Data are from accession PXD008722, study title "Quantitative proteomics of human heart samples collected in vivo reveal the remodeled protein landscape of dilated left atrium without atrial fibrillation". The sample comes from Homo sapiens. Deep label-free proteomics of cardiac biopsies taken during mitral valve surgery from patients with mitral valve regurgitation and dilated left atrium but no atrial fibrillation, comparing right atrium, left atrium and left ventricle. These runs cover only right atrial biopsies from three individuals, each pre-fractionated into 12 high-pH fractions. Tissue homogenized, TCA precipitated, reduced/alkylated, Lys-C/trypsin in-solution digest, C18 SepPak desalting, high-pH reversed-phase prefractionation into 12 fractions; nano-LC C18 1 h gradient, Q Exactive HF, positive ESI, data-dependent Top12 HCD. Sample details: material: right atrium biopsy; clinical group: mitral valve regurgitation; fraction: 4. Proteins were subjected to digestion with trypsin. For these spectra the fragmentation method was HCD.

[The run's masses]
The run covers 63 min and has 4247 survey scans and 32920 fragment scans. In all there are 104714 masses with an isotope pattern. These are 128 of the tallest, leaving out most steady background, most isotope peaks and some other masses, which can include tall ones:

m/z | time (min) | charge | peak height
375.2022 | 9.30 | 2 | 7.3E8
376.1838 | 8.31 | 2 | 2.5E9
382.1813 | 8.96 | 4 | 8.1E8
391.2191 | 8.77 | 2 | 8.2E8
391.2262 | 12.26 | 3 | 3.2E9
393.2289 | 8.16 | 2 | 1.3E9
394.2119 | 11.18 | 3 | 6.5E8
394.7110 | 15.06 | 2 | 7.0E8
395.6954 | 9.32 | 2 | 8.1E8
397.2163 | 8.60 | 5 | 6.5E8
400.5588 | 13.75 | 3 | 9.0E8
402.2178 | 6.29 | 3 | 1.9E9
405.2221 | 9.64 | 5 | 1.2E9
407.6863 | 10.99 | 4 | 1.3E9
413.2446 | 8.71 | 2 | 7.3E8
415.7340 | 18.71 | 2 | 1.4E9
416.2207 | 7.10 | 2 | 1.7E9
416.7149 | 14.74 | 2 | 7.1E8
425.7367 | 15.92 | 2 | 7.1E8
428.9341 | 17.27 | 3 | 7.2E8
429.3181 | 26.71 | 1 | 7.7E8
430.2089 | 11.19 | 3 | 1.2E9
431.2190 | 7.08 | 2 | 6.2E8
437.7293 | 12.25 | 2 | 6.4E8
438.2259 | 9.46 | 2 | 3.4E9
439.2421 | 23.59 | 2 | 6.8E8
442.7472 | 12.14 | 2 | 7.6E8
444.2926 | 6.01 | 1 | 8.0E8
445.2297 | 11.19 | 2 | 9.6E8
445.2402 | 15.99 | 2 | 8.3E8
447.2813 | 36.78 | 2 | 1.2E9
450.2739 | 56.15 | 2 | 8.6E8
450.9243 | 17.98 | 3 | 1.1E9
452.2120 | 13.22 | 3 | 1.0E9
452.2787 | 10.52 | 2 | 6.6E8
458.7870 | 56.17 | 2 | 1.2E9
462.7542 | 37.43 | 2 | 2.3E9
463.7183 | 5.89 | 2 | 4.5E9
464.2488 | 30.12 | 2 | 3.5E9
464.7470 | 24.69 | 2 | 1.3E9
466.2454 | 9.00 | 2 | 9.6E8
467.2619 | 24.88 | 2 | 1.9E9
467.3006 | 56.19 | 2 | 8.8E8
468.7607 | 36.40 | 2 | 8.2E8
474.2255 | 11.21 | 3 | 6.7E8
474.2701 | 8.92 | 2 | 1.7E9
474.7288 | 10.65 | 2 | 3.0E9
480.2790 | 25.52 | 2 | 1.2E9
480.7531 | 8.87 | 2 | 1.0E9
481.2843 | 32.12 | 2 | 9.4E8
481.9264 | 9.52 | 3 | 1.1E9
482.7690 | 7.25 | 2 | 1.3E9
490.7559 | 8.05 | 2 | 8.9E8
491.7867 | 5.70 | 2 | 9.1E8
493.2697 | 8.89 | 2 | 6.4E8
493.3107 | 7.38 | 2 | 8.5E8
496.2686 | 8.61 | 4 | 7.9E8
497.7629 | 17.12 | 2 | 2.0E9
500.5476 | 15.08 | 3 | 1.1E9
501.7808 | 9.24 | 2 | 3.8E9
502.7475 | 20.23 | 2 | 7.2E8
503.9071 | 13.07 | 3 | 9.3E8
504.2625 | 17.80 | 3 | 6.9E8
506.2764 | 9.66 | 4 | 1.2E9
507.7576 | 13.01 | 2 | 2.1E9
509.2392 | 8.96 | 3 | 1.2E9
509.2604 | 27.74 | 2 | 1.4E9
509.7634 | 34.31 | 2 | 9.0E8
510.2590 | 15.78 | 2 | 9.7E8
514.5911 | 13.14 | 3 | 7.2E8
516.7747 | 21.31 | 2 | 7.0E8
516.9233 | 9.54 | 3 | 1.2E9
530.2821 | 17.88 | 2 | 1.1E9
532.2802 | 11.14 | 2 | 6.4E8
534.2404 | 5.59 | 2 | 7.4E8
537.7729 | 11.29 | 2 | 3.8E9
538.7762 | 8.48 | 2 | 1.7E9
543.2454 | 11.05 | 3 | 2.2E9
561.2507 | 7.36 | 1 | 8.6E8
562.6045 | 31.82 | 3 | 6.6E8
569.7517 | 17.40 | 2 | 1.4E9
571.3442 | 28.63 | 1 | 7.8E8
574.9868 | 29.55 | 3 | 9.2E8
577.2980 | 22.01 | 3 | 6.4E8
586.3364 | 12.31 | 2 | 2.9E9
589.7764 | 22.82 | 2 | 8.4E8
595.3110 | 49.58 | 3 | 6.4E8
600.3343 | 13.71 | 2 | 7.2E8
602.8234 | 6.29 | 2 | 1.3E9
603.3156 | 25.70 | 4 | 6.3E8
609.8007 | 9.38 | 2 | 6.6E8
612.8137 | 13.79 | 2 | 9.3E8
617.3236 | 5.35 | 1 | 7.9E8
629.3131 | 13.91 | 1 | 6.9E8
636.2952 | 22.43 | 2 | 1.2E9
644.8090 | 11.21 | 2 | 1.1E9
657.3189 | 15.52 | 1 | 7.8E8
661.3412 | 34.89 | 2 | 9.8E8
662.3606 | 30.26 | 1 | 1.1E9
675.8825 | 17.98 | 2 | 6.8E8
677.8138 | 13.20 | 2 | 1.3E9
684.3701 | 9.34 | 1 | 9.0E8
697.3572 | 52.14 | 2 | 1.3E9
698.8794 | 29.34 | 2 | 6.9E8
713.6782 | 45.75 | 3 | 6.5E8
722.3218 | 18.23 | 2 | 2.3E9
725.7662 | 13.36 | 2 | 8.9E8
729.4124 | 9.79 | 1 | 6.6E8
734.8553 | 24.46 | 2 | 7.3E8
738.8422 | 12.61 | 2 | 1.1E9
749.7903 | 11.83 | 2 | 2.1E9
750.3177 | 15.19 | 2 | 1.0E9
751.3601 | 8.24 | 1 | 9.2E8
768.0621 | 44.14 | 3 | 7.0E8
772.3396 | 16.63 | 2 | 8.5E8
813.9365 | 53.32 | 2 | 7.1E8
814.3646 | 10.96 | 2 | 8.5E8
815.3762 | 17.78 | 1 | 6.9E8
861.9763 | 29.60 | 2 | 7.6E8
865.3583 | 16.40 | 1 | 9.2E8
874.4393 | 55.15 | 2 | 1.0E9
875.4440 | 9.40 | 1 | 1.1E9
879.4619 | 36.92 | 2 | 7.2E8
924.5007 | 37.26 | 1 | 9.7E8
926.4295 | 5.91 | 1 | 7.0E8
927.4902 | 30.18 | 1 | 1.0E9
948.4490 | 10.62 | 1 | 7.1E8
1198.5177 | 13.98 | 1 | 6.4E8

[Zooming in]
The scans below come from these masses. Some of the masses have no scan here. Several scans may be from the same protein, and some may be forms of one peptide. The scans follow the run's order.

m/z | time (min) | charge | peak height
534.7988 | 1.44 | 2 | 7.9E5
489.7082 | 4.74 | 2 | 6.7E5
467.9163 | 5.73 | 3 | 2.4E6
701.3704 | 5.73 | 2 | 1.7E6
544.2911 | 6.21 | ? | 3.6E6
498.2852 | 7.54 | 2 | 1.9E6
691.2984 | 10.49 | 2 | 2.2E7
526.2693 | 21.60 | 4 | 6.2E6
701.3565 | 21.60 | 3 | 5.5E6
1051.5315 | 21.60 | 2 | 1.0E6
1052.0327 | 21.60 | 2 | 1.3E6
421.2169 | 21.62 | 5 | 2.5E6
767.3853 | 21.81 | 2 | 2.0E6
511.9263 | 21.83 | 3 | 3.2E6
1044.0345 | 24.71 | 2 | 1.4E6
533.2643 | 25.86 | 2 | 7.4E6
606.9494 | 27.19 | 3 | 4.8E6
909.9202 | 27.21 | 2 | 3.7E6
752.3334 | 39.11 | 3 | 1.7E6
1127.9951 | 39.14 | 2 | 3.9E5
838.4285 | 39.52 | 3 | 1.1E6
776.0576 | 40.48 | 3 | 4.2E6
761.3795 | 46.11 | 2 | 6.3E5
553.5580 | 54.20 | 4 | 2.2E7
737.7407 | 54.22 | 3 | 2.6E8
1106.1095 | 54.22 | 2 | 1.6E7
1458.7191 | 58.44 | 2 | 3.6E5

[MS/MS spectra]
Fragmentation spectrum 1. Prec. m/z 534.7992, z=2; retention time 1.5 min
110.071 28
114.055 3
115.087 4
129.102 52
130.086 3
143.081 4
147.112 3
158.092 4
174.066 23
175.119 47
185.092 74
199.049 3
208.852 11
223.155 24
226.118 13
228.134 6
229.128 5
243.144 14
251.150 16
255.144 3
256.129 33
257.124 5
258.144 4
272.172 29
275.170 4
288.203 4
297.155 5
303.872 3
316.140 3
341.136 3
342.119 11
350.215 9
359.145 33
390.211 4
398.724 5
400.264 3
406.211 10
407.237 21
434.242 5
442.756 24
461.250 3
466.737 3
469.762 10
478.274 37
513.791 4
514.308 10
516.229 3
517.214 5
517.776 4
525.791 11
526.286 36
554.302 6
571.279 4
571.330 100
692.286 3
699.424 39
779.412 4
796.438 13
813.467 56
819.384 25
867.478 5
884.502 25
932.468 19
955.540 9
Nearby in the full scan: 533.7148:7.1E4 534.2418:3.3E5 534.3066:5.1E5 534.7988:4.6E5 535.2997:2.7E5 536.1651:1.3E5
Assignments:
ion	m/z
y1 +R	175.119
y2 +P	272.172
y3 +K	400.264
y4 +N	514.308
y5 +G	571.330
y6 +K	699.424
y6^2	350.215
y7 +N	813.467
y7^2	407.237
y8 +A	884.502
y8^2	442.756
y9 +A	955.540
y9^2	478.274
b1 +[Acetyl]-A	114.055
b2 +A	185.092
b3 +A	256.129
y1-NH3	158.092
y2-NH3	255.144
y5-NH3	554.302
y7-NH3	796.438
y7-NH3^2	398.724
y8-NH3	867.478
y8-NH3^2	434.242
y9-NH3^2	469.762
b8-H2O	779.412
b8-H2O^2	390.211
a3	228.134
prec-H2O^2	525.791
prec-NH3^2	526.286
int AA-CO	115.087
int AA	143.081
int NK	243.144
int AAN	257.124
Assignment: [Acetyl]-AAANKGNKPR, 99%
From: Adipose-secreted signaling protein (ADISSP, Q9GZN8)

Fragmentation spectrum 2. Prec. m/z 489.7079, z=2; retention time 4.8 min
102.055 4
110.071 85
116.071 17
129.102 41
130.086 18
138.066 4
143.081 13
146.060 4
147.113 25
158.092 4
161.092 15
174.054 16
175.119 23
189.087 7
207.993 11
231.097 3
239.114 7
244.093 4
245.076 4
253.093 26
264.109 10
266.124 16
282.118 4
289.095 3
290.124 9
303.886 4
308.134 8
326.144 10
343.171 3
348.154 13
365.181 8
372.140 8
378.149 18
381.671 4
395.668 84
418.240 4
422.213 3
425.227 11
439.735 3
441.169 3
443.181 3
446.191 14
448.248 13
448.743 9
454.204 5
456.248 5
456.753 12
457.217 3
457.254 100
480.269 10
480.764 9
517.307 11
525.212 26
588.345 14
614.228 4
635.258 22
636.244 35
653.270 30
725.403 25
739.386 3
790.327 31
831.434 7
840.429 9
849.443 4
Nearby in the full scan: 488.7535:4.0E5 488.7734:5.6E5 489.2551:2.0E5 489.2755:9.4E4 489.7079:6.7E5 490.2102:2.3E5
Assignments:
ion	m/z
y1 +K	147.113
y2 +W[Dioxidation]	365.181
y3 +C[Carbamidomethyl]	525.212
y4 +Q	653.270
y5 +H	790.327
y5^2	395.668
y6^2 +T	446.191
b2 +ST	189.087
b3 +H	326.144
b4 +Q	454.204
b5 +C[Carbamidomethyl]	614.228
y1-H2O	129.102
y1-NH3	130.086
y2-NH3	348.154
y4-H2O	635.258
y4-NH3	636.244
b3-H2O	308.134
a2	161.092
int TH	239.114
int HQ	266.124
int QC[Carbamidomethyl]	289.095
imm. H	110.071
Assignment: STHQC[Carbamidomethyl]W[Dioxidation]K, 90%
From: Inorganic pyrophosphatase 2, mitochondrial (PPA2, Q9H2U2)

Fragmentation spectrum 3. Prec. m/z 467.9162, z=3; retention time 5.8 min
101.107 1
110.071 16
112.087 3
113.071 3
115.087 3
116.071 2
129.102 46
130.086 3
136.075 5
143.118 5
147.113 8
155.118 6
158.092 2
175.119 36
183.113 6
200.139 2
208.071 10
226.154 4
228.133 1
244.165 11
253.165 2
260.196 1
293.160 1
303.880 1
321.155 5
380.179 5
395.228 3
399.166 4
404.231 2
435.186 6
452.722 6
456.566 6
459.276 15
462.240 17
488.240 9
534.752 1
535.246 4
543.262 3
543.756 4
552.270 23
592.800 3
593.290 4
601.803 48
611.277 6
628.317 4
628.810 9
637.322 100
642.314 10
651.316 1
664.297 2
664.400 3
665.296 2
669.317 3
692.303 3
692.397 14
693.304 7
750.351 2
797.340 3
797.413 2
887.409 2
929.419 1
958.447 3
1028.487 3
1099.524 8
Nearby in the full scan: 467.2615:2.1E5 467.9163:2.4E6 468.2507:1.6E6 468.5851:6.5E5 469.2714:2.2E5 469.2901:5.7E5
Assignments:
ion	m/z
y1 +R	175.119
y5	611.277
y7^2 +HR	452.722
y8^2 +A	488.240
y9^2 +Q	552.270
y10^2 +V	601.803
y11^2 +A	637.322
b2 +KA	200.139
y1-NH3	158.092
y6-NH3	750.351
y7-NH3	887.409
y8-NH3	958.447
y9-H2O^2	543.262
y9-NH3^2	543.756
y10-H2O^2	592.800
y10-NH3^2	593.290
y11-H2O^2	628.317
y11-NH3^2	628.810
b2-NH3	183.113
a1	101.107
prec-NH3^3	462.240
int VQ	228.133
imm. H	110.071
imm. R-NH3	112.087
imm. Y	136.075
Assignment: KAVQAHRGYTDR, 99%
From: Carnitine O-acetyltransferase (CRAT, P43155)

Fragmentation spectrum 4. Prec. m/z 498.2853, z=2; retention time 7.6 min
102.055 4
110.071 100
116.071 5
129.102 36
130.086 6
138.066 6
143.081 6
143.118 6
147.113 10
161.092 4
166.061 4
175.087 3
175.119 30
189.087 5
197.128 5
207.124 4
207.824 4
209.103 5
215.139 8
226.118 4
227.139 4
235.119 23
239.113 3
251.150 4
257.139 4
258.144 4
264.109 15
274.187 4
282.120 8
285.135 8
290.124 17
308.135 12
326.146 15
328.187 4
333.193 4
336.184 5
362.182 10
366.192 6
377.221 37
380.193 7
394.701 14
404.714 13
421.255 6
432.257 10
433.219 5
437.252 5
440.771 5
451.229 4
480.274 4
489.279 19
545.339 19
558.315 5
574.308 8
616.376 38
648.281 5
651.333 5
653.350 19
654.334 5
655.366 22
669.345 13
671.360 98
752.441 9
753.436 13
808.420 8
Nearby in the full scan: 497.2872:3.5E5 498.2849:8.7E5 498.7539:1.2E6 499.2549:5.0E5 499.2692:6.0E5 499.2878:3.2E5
Assignments:
ion	m/z
y1 +R	175.119
y3 +KE	432.257
y4 +I	545.339
y5 +A	616.376
y6 +H	753.436
y6^2	377.221
b3 +ELH	380.193
b4 +A	451.229
b4^2	226.118
b3-H2O	362.182
b4-H2O	433.219
a1	102.055
a2	215.139
prec-H2O^2	489.279
imm. H	110.071
Assignment: ELHAIKER, 75%
From: Probable ATP-dependent RNA helicase DDX23 (DDX23, Q9BUQ8), if the peptide is right

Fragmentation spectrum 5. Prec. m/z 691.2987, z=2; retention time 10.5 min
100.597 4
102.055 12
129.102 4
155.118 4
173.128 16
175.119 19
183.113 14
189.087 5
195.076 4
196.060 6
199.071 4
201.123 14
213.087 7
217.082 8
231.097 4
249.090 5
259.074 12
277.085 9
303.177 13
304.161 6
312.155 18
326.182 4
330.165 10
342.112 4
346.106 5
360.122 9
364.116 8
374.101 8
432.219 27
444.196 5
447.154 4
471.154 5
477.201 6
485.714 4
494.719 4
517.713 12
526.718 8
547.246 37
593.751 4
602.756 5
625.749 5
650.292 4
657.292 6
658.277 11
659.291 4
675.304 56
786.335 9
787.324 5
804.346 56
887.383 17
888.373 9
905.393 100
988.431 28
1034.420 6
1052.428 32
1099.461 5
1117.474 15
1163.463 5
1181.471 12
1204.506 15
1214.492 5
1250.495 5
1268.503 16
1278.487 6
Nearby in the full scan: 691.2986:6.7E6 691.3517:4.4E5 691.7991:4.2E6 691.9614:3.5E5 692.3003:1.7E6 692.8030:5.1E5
Assignments:
ion	m/z
y1 +R	175.119
y2 +Q	303.177
y3 +Q[Deamidated]	432.219
y4 +D	547.246
y5 +Q	675.304
y6 +E	804.346
y7 +T	905.393
y8 +M[Oxidation]	1052.428
y8^2	526.718
y9 +E	1181.471
y10 +S	1268.503
b2 +LS	201.123
b3 +E	330.165
b4 +M[Oxidation]	477.201
y5-H2O	657.292
y5-NH3	658.277
y6-H2O	786.335
y6-NH3	787.324
y7-H2O	887.383
y7-NH3	888.373
y7-H2O^2	444.196
y8-CH4SO	988.431
y8-H2O	1034.420
y8-CH4SO^2	494.719
y8-H2O^2	517.713
y9-CH4SO	1117.474
y9-H2O	1163.463
y10-CH4SO	1204.506
y10-H2O	1250.495
y10-H2O^2	625.749
b2-H2O	183.113
b3-H2O	312.155
a2	173.128
int SE-CO	189.087
int SE-H2O	199.071
int TE-H2O	213.087
int SE	217.082
int TE	231.097
int M[Oxidation]T	249.090
int EM[Oxidation]-H2O	259.074
int EM[Oxidation]	277.085
int SEM[Oxidation]-H2O	346.106
int SEM[Oxidation]	364.116
imm. E	102.055
Assignment: LSEM[Oxidation]TEQDQ[Deamidated]QR, 50%; else LSEM[Oxidation]TEQDQQ[Deamidated]R, 45%
Positional isomers that this scan does not fully resolve.
From: Creatine kinase S-type, mitochondrial (CKMT2, P17540)

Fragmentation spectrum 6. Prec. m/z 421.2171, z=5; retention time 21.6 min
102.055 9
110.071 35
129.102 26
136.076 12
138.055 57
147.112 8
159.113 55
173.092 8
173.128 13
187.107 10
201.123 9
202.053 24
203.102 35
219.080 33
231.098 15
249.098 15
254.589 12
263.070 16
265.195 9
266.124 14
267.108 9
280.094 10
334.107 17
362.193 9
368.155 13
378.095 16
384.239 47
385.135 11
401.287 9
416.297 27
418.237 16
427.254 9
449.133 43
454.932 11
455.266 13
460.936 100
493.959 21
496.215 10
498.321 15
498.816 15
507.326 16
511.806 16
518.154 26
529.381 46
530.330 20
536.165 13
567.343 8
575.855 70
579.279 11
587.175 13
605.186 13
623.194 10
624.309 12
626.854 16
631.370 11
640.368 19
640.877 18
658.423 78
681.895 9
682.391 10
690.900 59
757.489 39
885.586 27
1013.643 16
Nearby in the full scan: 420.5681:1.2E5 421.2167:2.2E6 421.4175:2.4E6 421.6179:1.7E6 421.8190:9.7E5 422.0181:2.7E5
Assignments:
ion	m/z
y1 +K	147.112
y3 +LR	416.297
y4 +L	529.381
y4^2	265.195
y5 +E	658.423
y6 +V	757.489
y7 +K	885.586
y8 +Q	1013.643
y8^2	507.326
y9^2 +H	575.855
y9^3	384.239
y10^3 +E	427.254
y11^2 +T	690.900
y11^3	460.936
y12^3 +V	493.959
b2 +AM[Oxidation]	219.080
b3 +D	334.107
b4 +D	449.133
b5 +S	536.165
b6 +S	623.194
y1-H2O	129.102
y8-H2O^2	498.321
y8-NH3^2	498.816
y9-NH3^2	567.343
y10-H2O^2	631.370
y11-H2O^2	681.895
y11-NH3^2	682.391
b4-CH4SO	385.135
b5-H2O	518.154
b6-H2O	605.186
int SV-CO	159.113
int VT-CO	173.128
int SV	187.107
int VT	201.123
int TE-CO	203.102
int TE	231.098
int EH-H2O	249.098
int M[Oxidation]D	263.070
int HQ	266.124
int EH	267.108
int TEH	368.155
int M[Oxidation]DD	378.095
int TEHQ	496.215
imm. E	102.055
imm. H	110.071
Assignment: AM[Oxidation]DDSSVTEHQKVELLRK, 99%
From: Carnitine O-acetyltransferase (CRAT, P43155)

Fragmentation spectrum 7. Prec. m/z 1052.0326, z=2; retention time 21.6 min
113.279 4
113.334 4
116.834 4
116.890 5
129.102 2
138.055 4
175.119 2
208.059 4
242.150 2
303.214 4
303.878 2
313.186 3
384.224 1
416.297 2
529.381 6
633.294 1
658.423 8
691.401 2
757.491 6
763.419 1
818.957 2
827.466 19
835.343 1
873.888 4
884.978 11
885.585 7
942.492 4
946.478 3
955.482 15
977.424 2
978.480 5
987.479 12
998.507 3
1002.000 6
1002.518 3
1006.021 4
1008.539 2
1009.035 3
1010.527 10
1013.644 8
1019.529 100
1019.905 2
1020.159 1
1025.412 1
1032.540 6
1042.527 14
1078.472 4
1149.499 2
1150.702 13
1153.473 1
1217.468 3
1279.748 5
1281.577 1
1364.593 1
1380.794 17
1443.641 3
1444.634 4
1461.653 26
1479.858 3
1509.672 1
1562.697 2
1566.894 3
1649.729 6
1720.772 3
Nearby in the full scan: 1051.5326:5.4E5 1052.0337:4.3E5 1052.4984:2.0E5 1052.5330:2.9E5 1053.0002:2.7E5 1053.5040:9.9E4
Assignments:
ion	m/z
y2 +RK	303.214
y3 +L	416.297
y4 +L	529.381
y5 +E	658.423
y6 +V	757.491
y7 +K	885.585
y8 +Q	1013.644
y9 +H	1150.702
y10 +E	1279.748
y11 +T	1380.794
y12 +V	1479.858
y13 +S	1566.894
y14^2 +S	827.466
y15^2 +D	884.978
y16^2 +D	942.492
b11	1217.468
b13 +KV	1444.634
b17^2	978.480
y1-H2O	129.102
y14-NH3^2	818.957
b10-CH4SO	1025.412
b11-CH4SO	1153.473
b14-CH4SO	1509.672
prec-CH4SO^2	1019.529
prec-H2O^2	1042.527
Assignment: AM[Oxidation]DDSSVTEHQKVELLRK with an M+1 precursor, 99%
From: Carnitine O-acetyltransferase (CRAT, P43155)

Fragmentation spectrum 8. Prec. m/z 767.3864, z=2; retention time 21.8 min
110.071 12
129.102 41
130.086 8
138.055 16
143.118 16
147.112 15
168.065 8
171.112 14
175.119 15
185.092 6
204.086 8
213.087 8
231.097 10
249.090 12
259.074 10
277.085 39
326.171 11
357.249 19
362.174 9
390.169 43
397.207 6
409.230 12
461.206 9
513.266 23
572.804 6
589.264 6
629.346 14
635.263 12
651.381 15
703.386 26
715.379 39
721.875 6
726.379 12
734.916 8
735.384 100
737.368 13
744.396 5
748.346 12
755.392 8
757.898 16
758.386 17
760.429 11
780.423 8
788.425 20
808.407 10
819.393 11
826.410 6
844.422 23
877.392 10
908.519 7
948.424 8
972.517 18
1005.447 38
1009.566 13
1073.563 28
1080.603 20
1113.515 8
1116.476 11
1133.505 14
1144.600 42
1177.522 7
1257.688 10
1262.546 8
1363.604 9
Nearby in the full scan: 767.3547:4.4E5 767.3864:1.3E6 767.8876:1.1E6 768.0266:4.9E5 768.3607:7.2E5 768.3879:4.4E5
Assignments:
ion	m/z
y1 +K	147.112
y3 +PI	357.249
y6 +PM[Oxidation]N	715.379
y7 +E	844.422
y8 +K	972.517
y9 +T	1073.563
y10 +A	1144.600
y10^2	572.804
y11 +I	1257.688
y11^2	629.346
b2 +M[Oxidation]E	277.085
b3 +I	390.169
b4 +A	461.206
b7 +TKE	819.393
b10 +PM[Oxidation]N	1177.522
b10^2	589.264
y1-H2O	129.102
y1-NH3	130.086
y6-CH4SO	651.381
y7-CH4SO	780.423
y7-H2O	826.410
y8-CH4SO	908.519
y9-CH4SO	1009.566
y10-CH4SO	1080.603
b2-CH4SO	213.087
b2-H2O	259.074
b3-CH4SO	326.171
b4-CH4SO	397.207
b7-CH4SO	755.392
a2	249.090
a3	362.174
prec-CH4SO^2	735.384
prec-H2O^2	758.386
Assignment: M[Oxidation]EIATKEPM[Oxidation]NPIK, 99%
From: Inorganic pyrophosphatase 2, mitochondrial (PPA2, Q9H2U2)

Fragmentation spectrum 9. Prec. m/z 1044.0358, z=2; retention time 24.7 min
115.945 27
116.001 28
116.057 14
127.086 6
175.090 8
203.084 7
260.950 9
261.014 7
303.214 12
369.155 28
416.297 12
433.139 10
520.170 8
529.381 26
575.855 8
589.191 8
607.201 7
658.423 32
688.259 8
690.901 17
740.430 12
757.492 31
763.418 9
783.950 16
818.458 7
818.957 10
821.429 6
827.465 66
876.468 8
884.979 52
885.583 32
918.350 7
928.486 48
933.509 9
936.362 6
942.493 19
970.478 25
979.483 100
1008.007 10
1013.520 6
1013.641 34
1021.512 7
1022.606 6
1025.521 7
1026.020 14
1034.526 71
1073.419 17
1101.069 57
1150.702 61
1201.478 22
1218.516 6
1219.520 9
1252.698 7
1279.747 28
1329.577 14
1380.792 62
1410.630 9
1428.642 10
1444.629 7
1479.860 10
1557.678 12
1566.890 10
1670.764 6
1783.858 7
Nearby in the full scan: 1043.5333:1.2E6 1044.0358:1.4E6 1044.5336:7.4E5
Assignments:
ion	m/z
y2 +RK	303.214
y3 +L	416.297
y4 +L	529.381
y5 +E	658.423
y6 +V	757.492
y7 +K	885.583
y8 +Q	1013.641
y9 +H	1150.702
y9^2	575.855
y10 +E	1279.747
y11 +T	1380.792
y11^2	690.901
y12 +V	1479.860
y12^2	740.430
y13 +S	1566.890
y13^2	783.950
y14^2 +S	827.465
y15^2 +D	884.979
y16^2 +D	942.493
y17^2 +M	1008.007
b2 +AM	203.084
b4 +DD	433.139
b5 +S	520.170
b6 +S	607.201
b9 +VTE	936.362
b10 +H	1073.419
b11 +Q	1201.478
b12 +K	1329.577
b13 +V	1428.642
b14 +E	1557.678
b15 +L	1670.764
b16 +L	1783.858
b17^2 +R	970.478
y14-H2O^2	818.458
y14-NH3^2	818.957
y15-NH3^2	876.468
b6-H2O	589.191
b7-H2O	688.259
b9-H2O	918.350
b13-H2O	1410.630
a2	175.090
prec-H2O^2	1034.526
Assignment: AMDDSSVTEHQKVELLRK with an M+1 precursor, 99%
From: Carnitine O-acetyltransferase (CRAT, P43155)

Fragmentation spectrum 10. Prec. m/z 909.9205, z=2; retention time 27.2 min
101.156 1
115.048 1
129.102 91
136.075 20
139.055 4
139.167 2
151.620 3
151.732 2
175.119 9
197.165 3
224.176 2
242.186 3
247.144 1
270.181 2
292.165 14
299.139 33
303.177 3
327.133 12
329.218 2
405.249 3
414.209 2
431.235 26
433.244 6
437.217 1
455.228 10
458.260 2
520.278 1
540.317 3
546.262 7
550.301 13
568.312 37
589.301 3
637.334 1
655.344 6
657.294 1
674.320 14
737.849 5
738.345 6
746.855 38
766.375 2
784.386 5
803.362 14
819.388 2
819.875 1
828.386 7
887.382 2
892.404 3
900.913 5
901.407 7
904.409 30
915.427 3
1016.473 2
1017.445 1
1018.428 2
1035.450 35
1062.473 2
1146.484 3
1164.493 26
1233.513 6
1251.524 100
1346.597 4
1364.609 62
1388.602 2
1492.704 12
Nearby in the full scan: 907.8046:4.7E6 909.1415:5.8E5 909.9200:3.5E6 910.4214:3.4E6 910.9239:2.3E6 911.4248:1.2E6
Assignments:
ion	m/z
y1 +R	175.119
y2 +Q	303.177
y3 +Q	431.235
y4 +D	546.262
y5 +Q	674.320
y6 +E	803.362
y7 +T	904.409
y8 +M	1035.450
y9 +E	1164.493
y10 +S	1251.524
y11 +L	1364.609
y12 +K	1492.704
y12^2	746.855
y13^2 +Y	828.386
b2 +YY	327.133
b3 +K	455.228
b4 +L	568.312
b5 +S	655.344
b6 +E	784.386
b7 +M	915.427
b8 +T	1016.473
b11 +EQD	1388.602
y3-NH3	414.209
y5-NH3	657.294
y7-NH3	887.382
y8-H2O	1017.445
y8-NH3	1018.428
y9-H2O	1146.484
y10-H2O	1233.513
y11-H2O	1346.597
y12-H2O^2	737.849
y12-NH3^2	738.345
y13-H2O^2	819.388
y13-NH3^2	819.875
b3-H2O	437.217
b4-H2O	550.301
b5-H2O	637.334
b6-H2O	766.375
a2	299.139
a4	540.317
prec-H2O^2	900.913
prec-NH3^2	901.407
int KL	242.186
int YK	292.165
int KLS	329.218
int YKL	405.249
int KLSE	458.260
imm. Y	136.075
Assignment: YYKLSEMTEQDQQR, 99%
From: Creatine kinase S-type, mitochondrial (CKMT2, P17540)

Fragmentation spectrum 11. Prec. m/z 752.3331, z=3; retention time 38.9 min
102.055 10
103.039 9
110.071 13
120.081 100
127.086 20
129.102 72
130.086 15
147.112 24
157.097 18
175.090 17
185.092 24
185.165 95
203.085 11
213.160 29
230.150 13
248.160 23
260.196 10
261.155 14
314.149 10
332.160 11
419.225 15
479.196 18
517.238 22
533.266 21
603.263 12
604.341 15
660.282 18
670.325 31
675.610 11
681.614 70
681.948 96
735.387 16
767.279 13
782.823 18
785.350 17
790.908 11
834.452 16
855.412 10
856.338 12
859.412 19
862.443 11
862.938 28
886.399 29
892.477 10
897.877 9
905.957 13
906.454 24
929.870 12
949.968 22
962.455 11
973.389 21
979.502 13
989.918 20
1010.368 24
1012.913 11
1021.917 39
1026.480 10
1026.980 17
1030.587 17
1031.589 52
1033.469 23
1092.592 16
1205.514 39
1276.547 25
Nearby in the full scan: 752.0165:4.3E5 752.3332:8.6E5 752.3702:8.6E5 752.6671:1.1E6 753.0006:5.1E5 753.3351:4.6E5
Assignments:
ion	m/z
y1 +K	147.112
y3 +GG	261.155
y5 +GT	419.225
y6 +N	533.266
y7 +H	670.325
y8 +N[Deamidated]	785.350
y9 +T	886.399
y10 +F	1033.469
y10^2	517.238
y12 +GD	1205.514
y12^2	603.263
y13 +A	1276.547
y15^2 +C[Carbamidomethyl]Q	782.823
y16^2 +M[Oxidation]	856.338
y17^2 +F	929.870
y18^2 +S	973.389
y19^2 +P	1021.917
y19^3	681.614
b2 +VI	213.160
y1-H2O	129.102
y1-NH3	130.086
y17-CH4SO^2	897.877
y19-CH4SO^2	989.918
y19-H2O^2	1012.913
a2	185.165
int PS-CO	157.097
int PS	185.092
int PSF-H2O	314.149
int PSF	332.160
int PSFM[Oxidation]	479.196
int PSFM[Oxidation]C[Carbamidomethyl]Q	767.279
imm. H	110.071
imm. F	120.081
y19^3+i	681.948
Assignment: VIPSFM[Oxidation]C[Carbamidomethyl]QAGDFTN[Deamidated]HNGTGGK, 98%
From: Peptidyl-prolyl cis-trans isomerase F, mitochondrial (PPIF, P30405)

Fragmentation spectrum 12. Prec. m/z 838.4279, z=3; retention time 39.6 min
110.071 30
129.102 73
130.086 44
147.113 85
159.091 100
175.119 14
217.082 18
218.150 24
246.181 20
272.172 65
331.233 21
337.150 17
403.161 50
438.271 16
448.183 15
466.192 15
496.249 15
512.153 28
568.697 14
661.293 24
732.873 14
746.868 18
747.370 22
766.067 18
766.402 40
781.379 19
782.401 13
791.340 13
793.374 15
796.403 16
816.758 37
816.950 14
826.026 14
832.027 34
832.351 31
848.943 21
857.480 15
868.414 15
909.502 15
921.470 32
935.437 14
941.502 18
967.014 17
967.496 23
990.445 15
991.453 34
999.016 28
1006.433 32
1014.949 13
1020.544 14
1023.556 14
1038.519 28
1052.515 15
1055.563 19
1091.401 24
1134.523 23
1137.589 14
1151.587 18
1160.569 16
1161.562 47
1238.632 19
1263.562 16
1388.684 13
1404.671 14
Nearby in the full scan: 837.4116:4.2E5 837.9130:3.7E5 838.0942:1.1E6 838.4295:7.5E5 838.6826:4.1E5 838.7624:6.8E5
Assignments:
ion	m/z
y1 +K	147.113
y2 +V	246.181
y7	793.374
y8 +K	921.470
y9 +V	1020.544
y15^2	848.943
y17^2 +GK	941.502
y18^2 +D	999.016
y19^2 +L	1055.563
y20^3 +W	766.067
b2 +TD	217.082
b3 +W	403.161
b9	1052.515
b10 +V	1151.587
b13^2 +FGH	746.868
b14^2 +V	796.403
y1-H2O	129.102
y1-NH3	130.086
y15-CH4SO^2	816.950
y17-CH4SO^2	909.502
y18-CH4SO^2	967.014
y19-CH4SO^2	1023.556
b8-H2O	935.437
prec-CH4SO^3	816.758
imm. H	110.071
imm. W	159.091
b13^2+i	747.370
y20^3+i	766.402
Assignment: TDWLDGKHVVFGHVKEGM[Oxidation]DVVK with an M+1 precursor, 99%
From: Peptidyl-prolyl cis-trans isomerase F, mitochondrial (PPIF, P30405)

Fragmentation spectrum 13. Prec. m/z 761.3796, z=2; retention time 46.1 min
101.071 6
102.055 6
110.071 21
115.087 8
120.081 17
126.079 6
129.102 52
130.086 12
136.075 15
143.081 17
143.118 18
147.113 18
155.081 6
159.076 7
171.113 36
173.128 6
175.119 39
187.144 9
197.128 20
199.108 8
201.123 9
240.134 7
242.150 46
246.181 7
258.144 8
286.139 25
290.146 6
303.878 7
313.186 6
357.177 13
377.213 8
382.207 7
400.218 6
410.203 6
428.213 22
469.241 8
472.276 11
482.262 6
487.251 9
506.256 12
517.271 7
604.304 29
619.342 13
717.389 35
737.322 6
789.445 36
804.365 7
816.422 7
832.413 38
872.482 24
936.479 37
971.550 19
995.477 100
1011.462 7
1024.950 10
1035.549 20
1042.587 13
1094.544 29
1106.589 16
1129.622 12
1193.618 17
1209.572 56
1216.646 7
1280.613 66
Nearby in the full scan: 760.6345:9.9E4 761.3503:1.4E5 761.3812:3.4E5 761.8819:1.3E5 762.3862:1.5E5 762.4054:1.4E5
Assignments:
ion	m/z
y1 +R	175.119
y2 +D	290.146
y4 +NI	517.271
y5 +S	604.304
y6 +I	717.389
y7 +D	832.413
y8 +Y	995.477
y9 +V	1094.544
y10 +D	1209.572
y11 +A	1280.613
b2 +AA	143.081
b3 +V	242.150
b4 +A	313.186
b5 +D	428.213
b5-H2O	410.203
a2	115.087
a5	400.218
int AV-CO	143.118
int AV	171.113
int IS-CO	173.128
int IS	201.123
int VAD	286.139
int AVAD	357.177
imm. Y	136.075
Assignment: AAVADVYDISNIDR, 99%
From: Creatine kinase S-type, mitochondrial (CKMT2, P17540)

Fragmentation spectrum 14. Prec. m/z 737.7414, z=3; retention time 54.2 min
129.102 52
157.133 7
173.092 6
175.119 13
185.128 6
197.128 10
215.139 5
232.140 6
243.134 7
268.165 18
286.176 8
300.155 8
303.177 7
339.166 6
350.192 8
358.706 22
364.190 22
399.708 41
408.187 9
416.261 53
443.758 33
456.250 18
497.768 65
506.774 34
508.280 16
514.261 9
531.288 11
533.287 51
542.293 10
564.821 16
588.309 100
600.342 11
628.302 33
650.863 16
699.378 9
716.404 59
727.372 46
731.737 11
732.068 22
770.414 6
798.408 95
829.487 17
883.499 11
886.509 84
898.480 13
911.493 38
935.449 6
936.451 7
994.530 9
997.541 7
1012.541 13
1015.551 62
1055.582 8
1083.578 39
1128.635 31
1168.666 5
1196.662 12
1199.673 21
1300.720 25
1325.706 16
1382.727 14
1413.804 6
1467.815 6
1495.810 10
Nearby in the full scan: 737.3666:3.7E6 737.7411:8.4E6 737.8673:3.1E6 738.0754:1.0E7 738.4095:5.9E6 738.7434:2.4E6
Assignments:
ion	m/z
y1 +R	175.119
y2 +G	232.140
y3 +A	303.177
y4 +L	416.261
y5 +D	531.288
y6 +G	588.309
y7 +K	716.404
y7^2	358.706
y8 +L	829.487
y9 +G	886.509
y9^2	443.758
y10 +E	1015.551
y10^2	508.280
y11 +L	1128.635
y11^2	564.821
y12 +A	1199.673
y12^2	600.342
y13 +T	1300.720
y13^2	650.863
y14 +I	1413.804
b4	514.261
b5 +N	628.302
b6 +V	727.372
b6^2	364.190
b7 +A	798.408
b7^2	399.708
b8 +I	911.493
b8^2	456.250
b9 +T	1012.541
b9^2	506.774
b10 +A	1083.578
b10^2	542.293
b11 +L	1196.662
b12 +E	1325.706
b13 +G	1382.727
b14 +L	1495.810
b17^2 +KGD	898.480
y7-NH3	699.378
y7-NH3^2	350.192
y10-H2O	997.541
y15-NH3	1467.815
b9-H2O	994.530
b9-H2O^2	497.768
b10-H2O^2	533.287
a7	770.414
a8	883.499
a10	1055.582
a11	1168.666
prec-H2O^3	731.737
prec-NH3^3	732.068
int AI-CO	157.133
int TA	173.092
int AI	185.128
int IT-H2O	197.128
int IT	215.139
int LE	243.134
int AIT-H2O	268.165
int AIT	286.176
int LEG	300.155
Assignment: REVENVAITALEGLKGDLAGR, 99%
From: Creatine kinase S-type, mitochondrial (CKMT2, P17540)

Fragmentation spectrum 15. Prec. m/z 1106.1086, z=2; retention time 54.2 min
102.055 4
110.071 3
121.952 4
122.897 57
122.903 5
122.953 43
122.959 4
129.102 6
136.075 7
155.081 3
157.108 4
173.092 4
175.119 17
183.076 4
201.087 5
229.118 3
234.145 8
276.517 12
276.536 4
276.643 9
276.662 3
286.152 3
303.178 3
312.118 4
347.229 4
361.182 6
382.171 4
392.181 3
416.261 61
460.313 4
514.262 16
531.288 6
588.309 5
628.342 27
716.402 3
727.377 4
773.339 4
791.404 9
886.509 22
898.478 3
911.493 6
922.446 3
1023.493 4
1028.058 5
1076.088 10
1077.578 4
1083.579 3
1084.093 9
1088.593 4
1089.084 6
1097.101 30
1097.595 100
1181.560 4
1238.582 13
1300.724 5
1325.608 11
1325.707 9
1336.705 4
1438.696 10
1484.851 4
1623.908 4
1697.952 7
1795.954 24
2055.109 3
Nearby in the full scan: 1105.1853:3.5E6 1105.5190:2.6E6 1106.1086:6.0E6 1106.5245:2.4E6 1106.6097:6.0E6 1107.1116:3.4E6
The same neutral mass as scan 14, in a different charge state and at about the same time. Shared peaks include scan 14's y1, y3, y4, y5, y6, y7, y9 and y13.
Assignments:
ion	m/z
y1 +R	175.119
y3 +AG	303.178
y4 +L	416.261
y5 +D	531.288
y6 +G	588.309
y7 +K	716.402
y9 +GL	886.509
y13	1300.724
y15 +AI	1484.851
y17 +NV	1697.952
y20 +EVE	2055.109
y20^2	1028.058
b2 +RE	286.152
b4 +VE	514.262
b6 +NV	727.377
b8 +AI	911.493
b10 +TA	1083.579
b12 +LE	1325.707
b15 +GLK	1623.908
b17 +GD	1795.954
b17^2	898.478
y1-H2O	157.108
prec-H2O^2	1097.101
prec-NH3^2	1097.595
int TA-H2O	155.081
int TA	173.092
int EV	229.118
imm. E	102.055
Assignment: REVENVAITALEGLKGDLAGR, 99%
From: Creatine kinase S-type, mitochondrial (CKMT2, P17540)

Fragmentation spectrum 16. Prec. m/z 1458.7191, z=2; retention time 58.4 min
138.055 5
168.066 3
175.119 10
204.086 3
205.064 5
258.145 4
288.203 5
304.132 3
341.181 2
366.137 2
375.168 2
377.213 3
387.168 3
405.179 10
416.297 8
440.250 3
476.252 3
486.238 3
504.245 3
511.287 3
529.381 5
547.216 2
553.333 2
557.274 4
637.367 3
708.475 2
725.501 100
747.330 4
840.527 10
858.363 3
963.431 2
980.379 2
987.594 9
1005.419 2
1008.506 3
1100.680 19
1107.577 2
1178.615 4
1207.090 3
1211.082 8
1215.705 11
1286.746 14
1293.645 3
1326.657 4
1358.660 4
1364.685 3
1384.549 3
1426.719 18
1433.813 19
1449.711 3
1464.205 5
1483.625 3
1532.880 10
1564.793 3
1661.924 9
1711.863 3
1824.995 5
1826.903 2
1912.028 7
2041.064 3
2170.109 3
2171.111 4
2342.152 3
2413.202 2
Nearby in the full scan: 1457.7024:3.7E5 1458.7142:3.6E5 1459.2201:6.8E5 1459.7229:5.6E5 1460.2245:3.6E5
Assignments:
ion	m/z
y1 +R	175.119
y2 +L	288.203
y3 +K	416.297
y4 +I	529.381
y6 +PV	725.501
y7 +D	840.527
y8 +F	987.594
y9 +L	1100.680
y10 +D	1215.705
y11 +A	1286.746
y12 +F	1433.813
y13 +V	1532.880
y14 +E	1661.924
y15 +Y	1824.995
y16 +S	1912.028
y17 +E	2041.064
y18 +E	2170.109
y20 +GD	2342.152
y21 +A	2413.202
y21^2	1207.090
y24^2 +GM[Oxidation]V	1358.660
b3 +TVG	258.145
b4 +M[Oxidation]	405.179
b5 +V	504.245
b8 +AGD	747.330
b10 +EE	1005.419
b13 +SYE	1384.549
b14 +V	1483.625
y6-NH3	708.475
y24-CH4SO^2	1326.657
b4-CH4SO	341.181
b4-H2O	387.168
b5-CH4SO	440.250
b5-H2O	486.238
b6-CH4SO	511.287
b6-H2O	557.274
b9-H2O	858.363
a5	476.252
prec-CH4SO^2	1426.719
prec-H2O^2	1449.711
int GM[Oxidation]	205.064
int VGM[Oxidation]	304.132
int GM[Oxidation]VA	375.168
y18+i	2171.111
Assignment: TVGM[Oxidation]VAGDEESYEVFADLFDPVIKLR, 99%
From: Creatine kinase S-type, mitochondrial (CKMT2, P17540)

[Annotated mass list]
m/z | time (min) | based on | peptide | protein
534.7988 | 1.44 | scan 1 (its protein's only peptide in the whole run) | [Acetyl]-AAANKGNKPR | ADISSP (rests on one peptide)
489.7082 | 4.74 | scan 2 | STHQC[Carbamidomethyl]W[Dioxidation]K | PPA2
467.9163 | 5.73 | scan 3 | KAVQAHRGYTDR | CRAT
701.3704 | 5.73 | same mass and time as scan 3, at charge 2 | KAVQAHRGYTDR | CRAT
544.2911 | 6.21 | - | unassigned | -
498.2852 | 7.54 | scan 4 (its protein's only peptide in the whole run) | ELHAIKER (uncertain) | DDX23, if the peptide is right (rests on one peptide)
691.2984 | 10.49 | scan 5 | LSEM[Oxidation]TEQDQ[Deamidated]QR (site uncertain) | CKMT2
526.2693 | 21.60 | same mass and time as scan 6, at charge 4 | AM[Oxidation]DDSSVTEHQKVELLRK | CRAT
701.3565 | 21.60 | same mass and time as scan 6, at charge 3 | AM[Oxidation]DDSSVTEHQKVELLRK | CRAT
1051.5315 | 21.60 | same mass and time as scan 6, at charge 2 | AM[Oxidation]DDSSVTEHQKVELLRK | CRAT
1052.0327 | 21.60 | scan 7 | AM[Oxidation]DDSSVTEHQKVELLRK with an M+1 precursor | CRAT
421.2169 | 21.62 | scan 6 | AM[Oxidation]DDSSVTEHQKVELLRK | CRAT
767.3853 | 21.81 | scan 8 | M[Oxidation]EIATKEPM[Oxidation]NPIK | PPA2
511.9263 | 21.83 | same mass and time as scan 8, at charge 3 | M[Oxidation]EIATKEPM[Oxidation]NPIK | PPA2
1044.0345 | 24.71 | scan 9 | AMDDSSVTEHQKVELLRK with an M+1 precursor | CRAT
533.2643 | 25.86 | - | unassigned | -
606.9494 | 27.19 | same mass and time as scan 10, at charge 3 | YYKLSEMTEQDQQR | CKMT2
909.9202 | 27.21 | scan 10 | YYKLSEMTEQDQQR | CKMT2
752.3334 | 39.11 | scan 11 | VIPSFM[Oxidation]C[Carbamidomethyl]QAGDFTN[Deamidated]HNGTGGK | PPIF
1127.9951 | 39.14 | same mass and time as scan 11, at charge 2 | VIPSFM[Oxidation]C[Carbamidomethyl]QAGDFTN[Deamidated]HNGTGGK | PPIF
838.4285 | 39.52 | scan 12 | TDWLDGKHVVFGHVKEGM[Oxidation]DVVK with an M+1 precursor | PPIF
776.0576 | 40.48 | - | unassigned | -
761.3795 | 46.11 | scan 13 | AAVADVYDISNIDR | CKMT2
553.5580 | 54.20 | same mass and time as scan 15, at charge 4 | REVENVAITALEGLKGDLAGR | CKMT2
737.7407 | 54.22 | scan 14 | REVENVAITALEGLKGDLAGR | CKMT2
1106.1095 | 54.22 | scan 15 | REVENVAITALEGLKGDLAGR | CKMT2
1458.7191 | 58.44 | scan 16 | TVGM[Oxidation]VAGDEESYEVFADLFDPVIKLR | CKMT2

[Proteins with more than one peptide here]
- Scans 2 and 8: 2 peptides of Inorganic pyrophosphatase 2, mitochondrial (PPA2, Q9H2U2). These scans cover residues 106-118 and 270-276 of its 334 residues.
- Scans 3, 6, 7 and 9: 2 peptides of Carnitine O-acetyltransferase (CRAT, P43155). These scans cover residues 481-509 of its 626 residues.
- Scans 5, 10, 13, 14, 15 and 16: 5 peptides of Creatine kinase S-type, mitochondrial (CKMT2, P17540). These scans cover residues 105-130, 186-220 and 362-375 of its 419 residues.
- Scans 11 and 12: 2 peptides of Peptidyl-prolyl cis-trans isomerase F, mitochondrial (PPIF, P30405). These scans cover residues 98-118 and 161-182 of its 207 residues.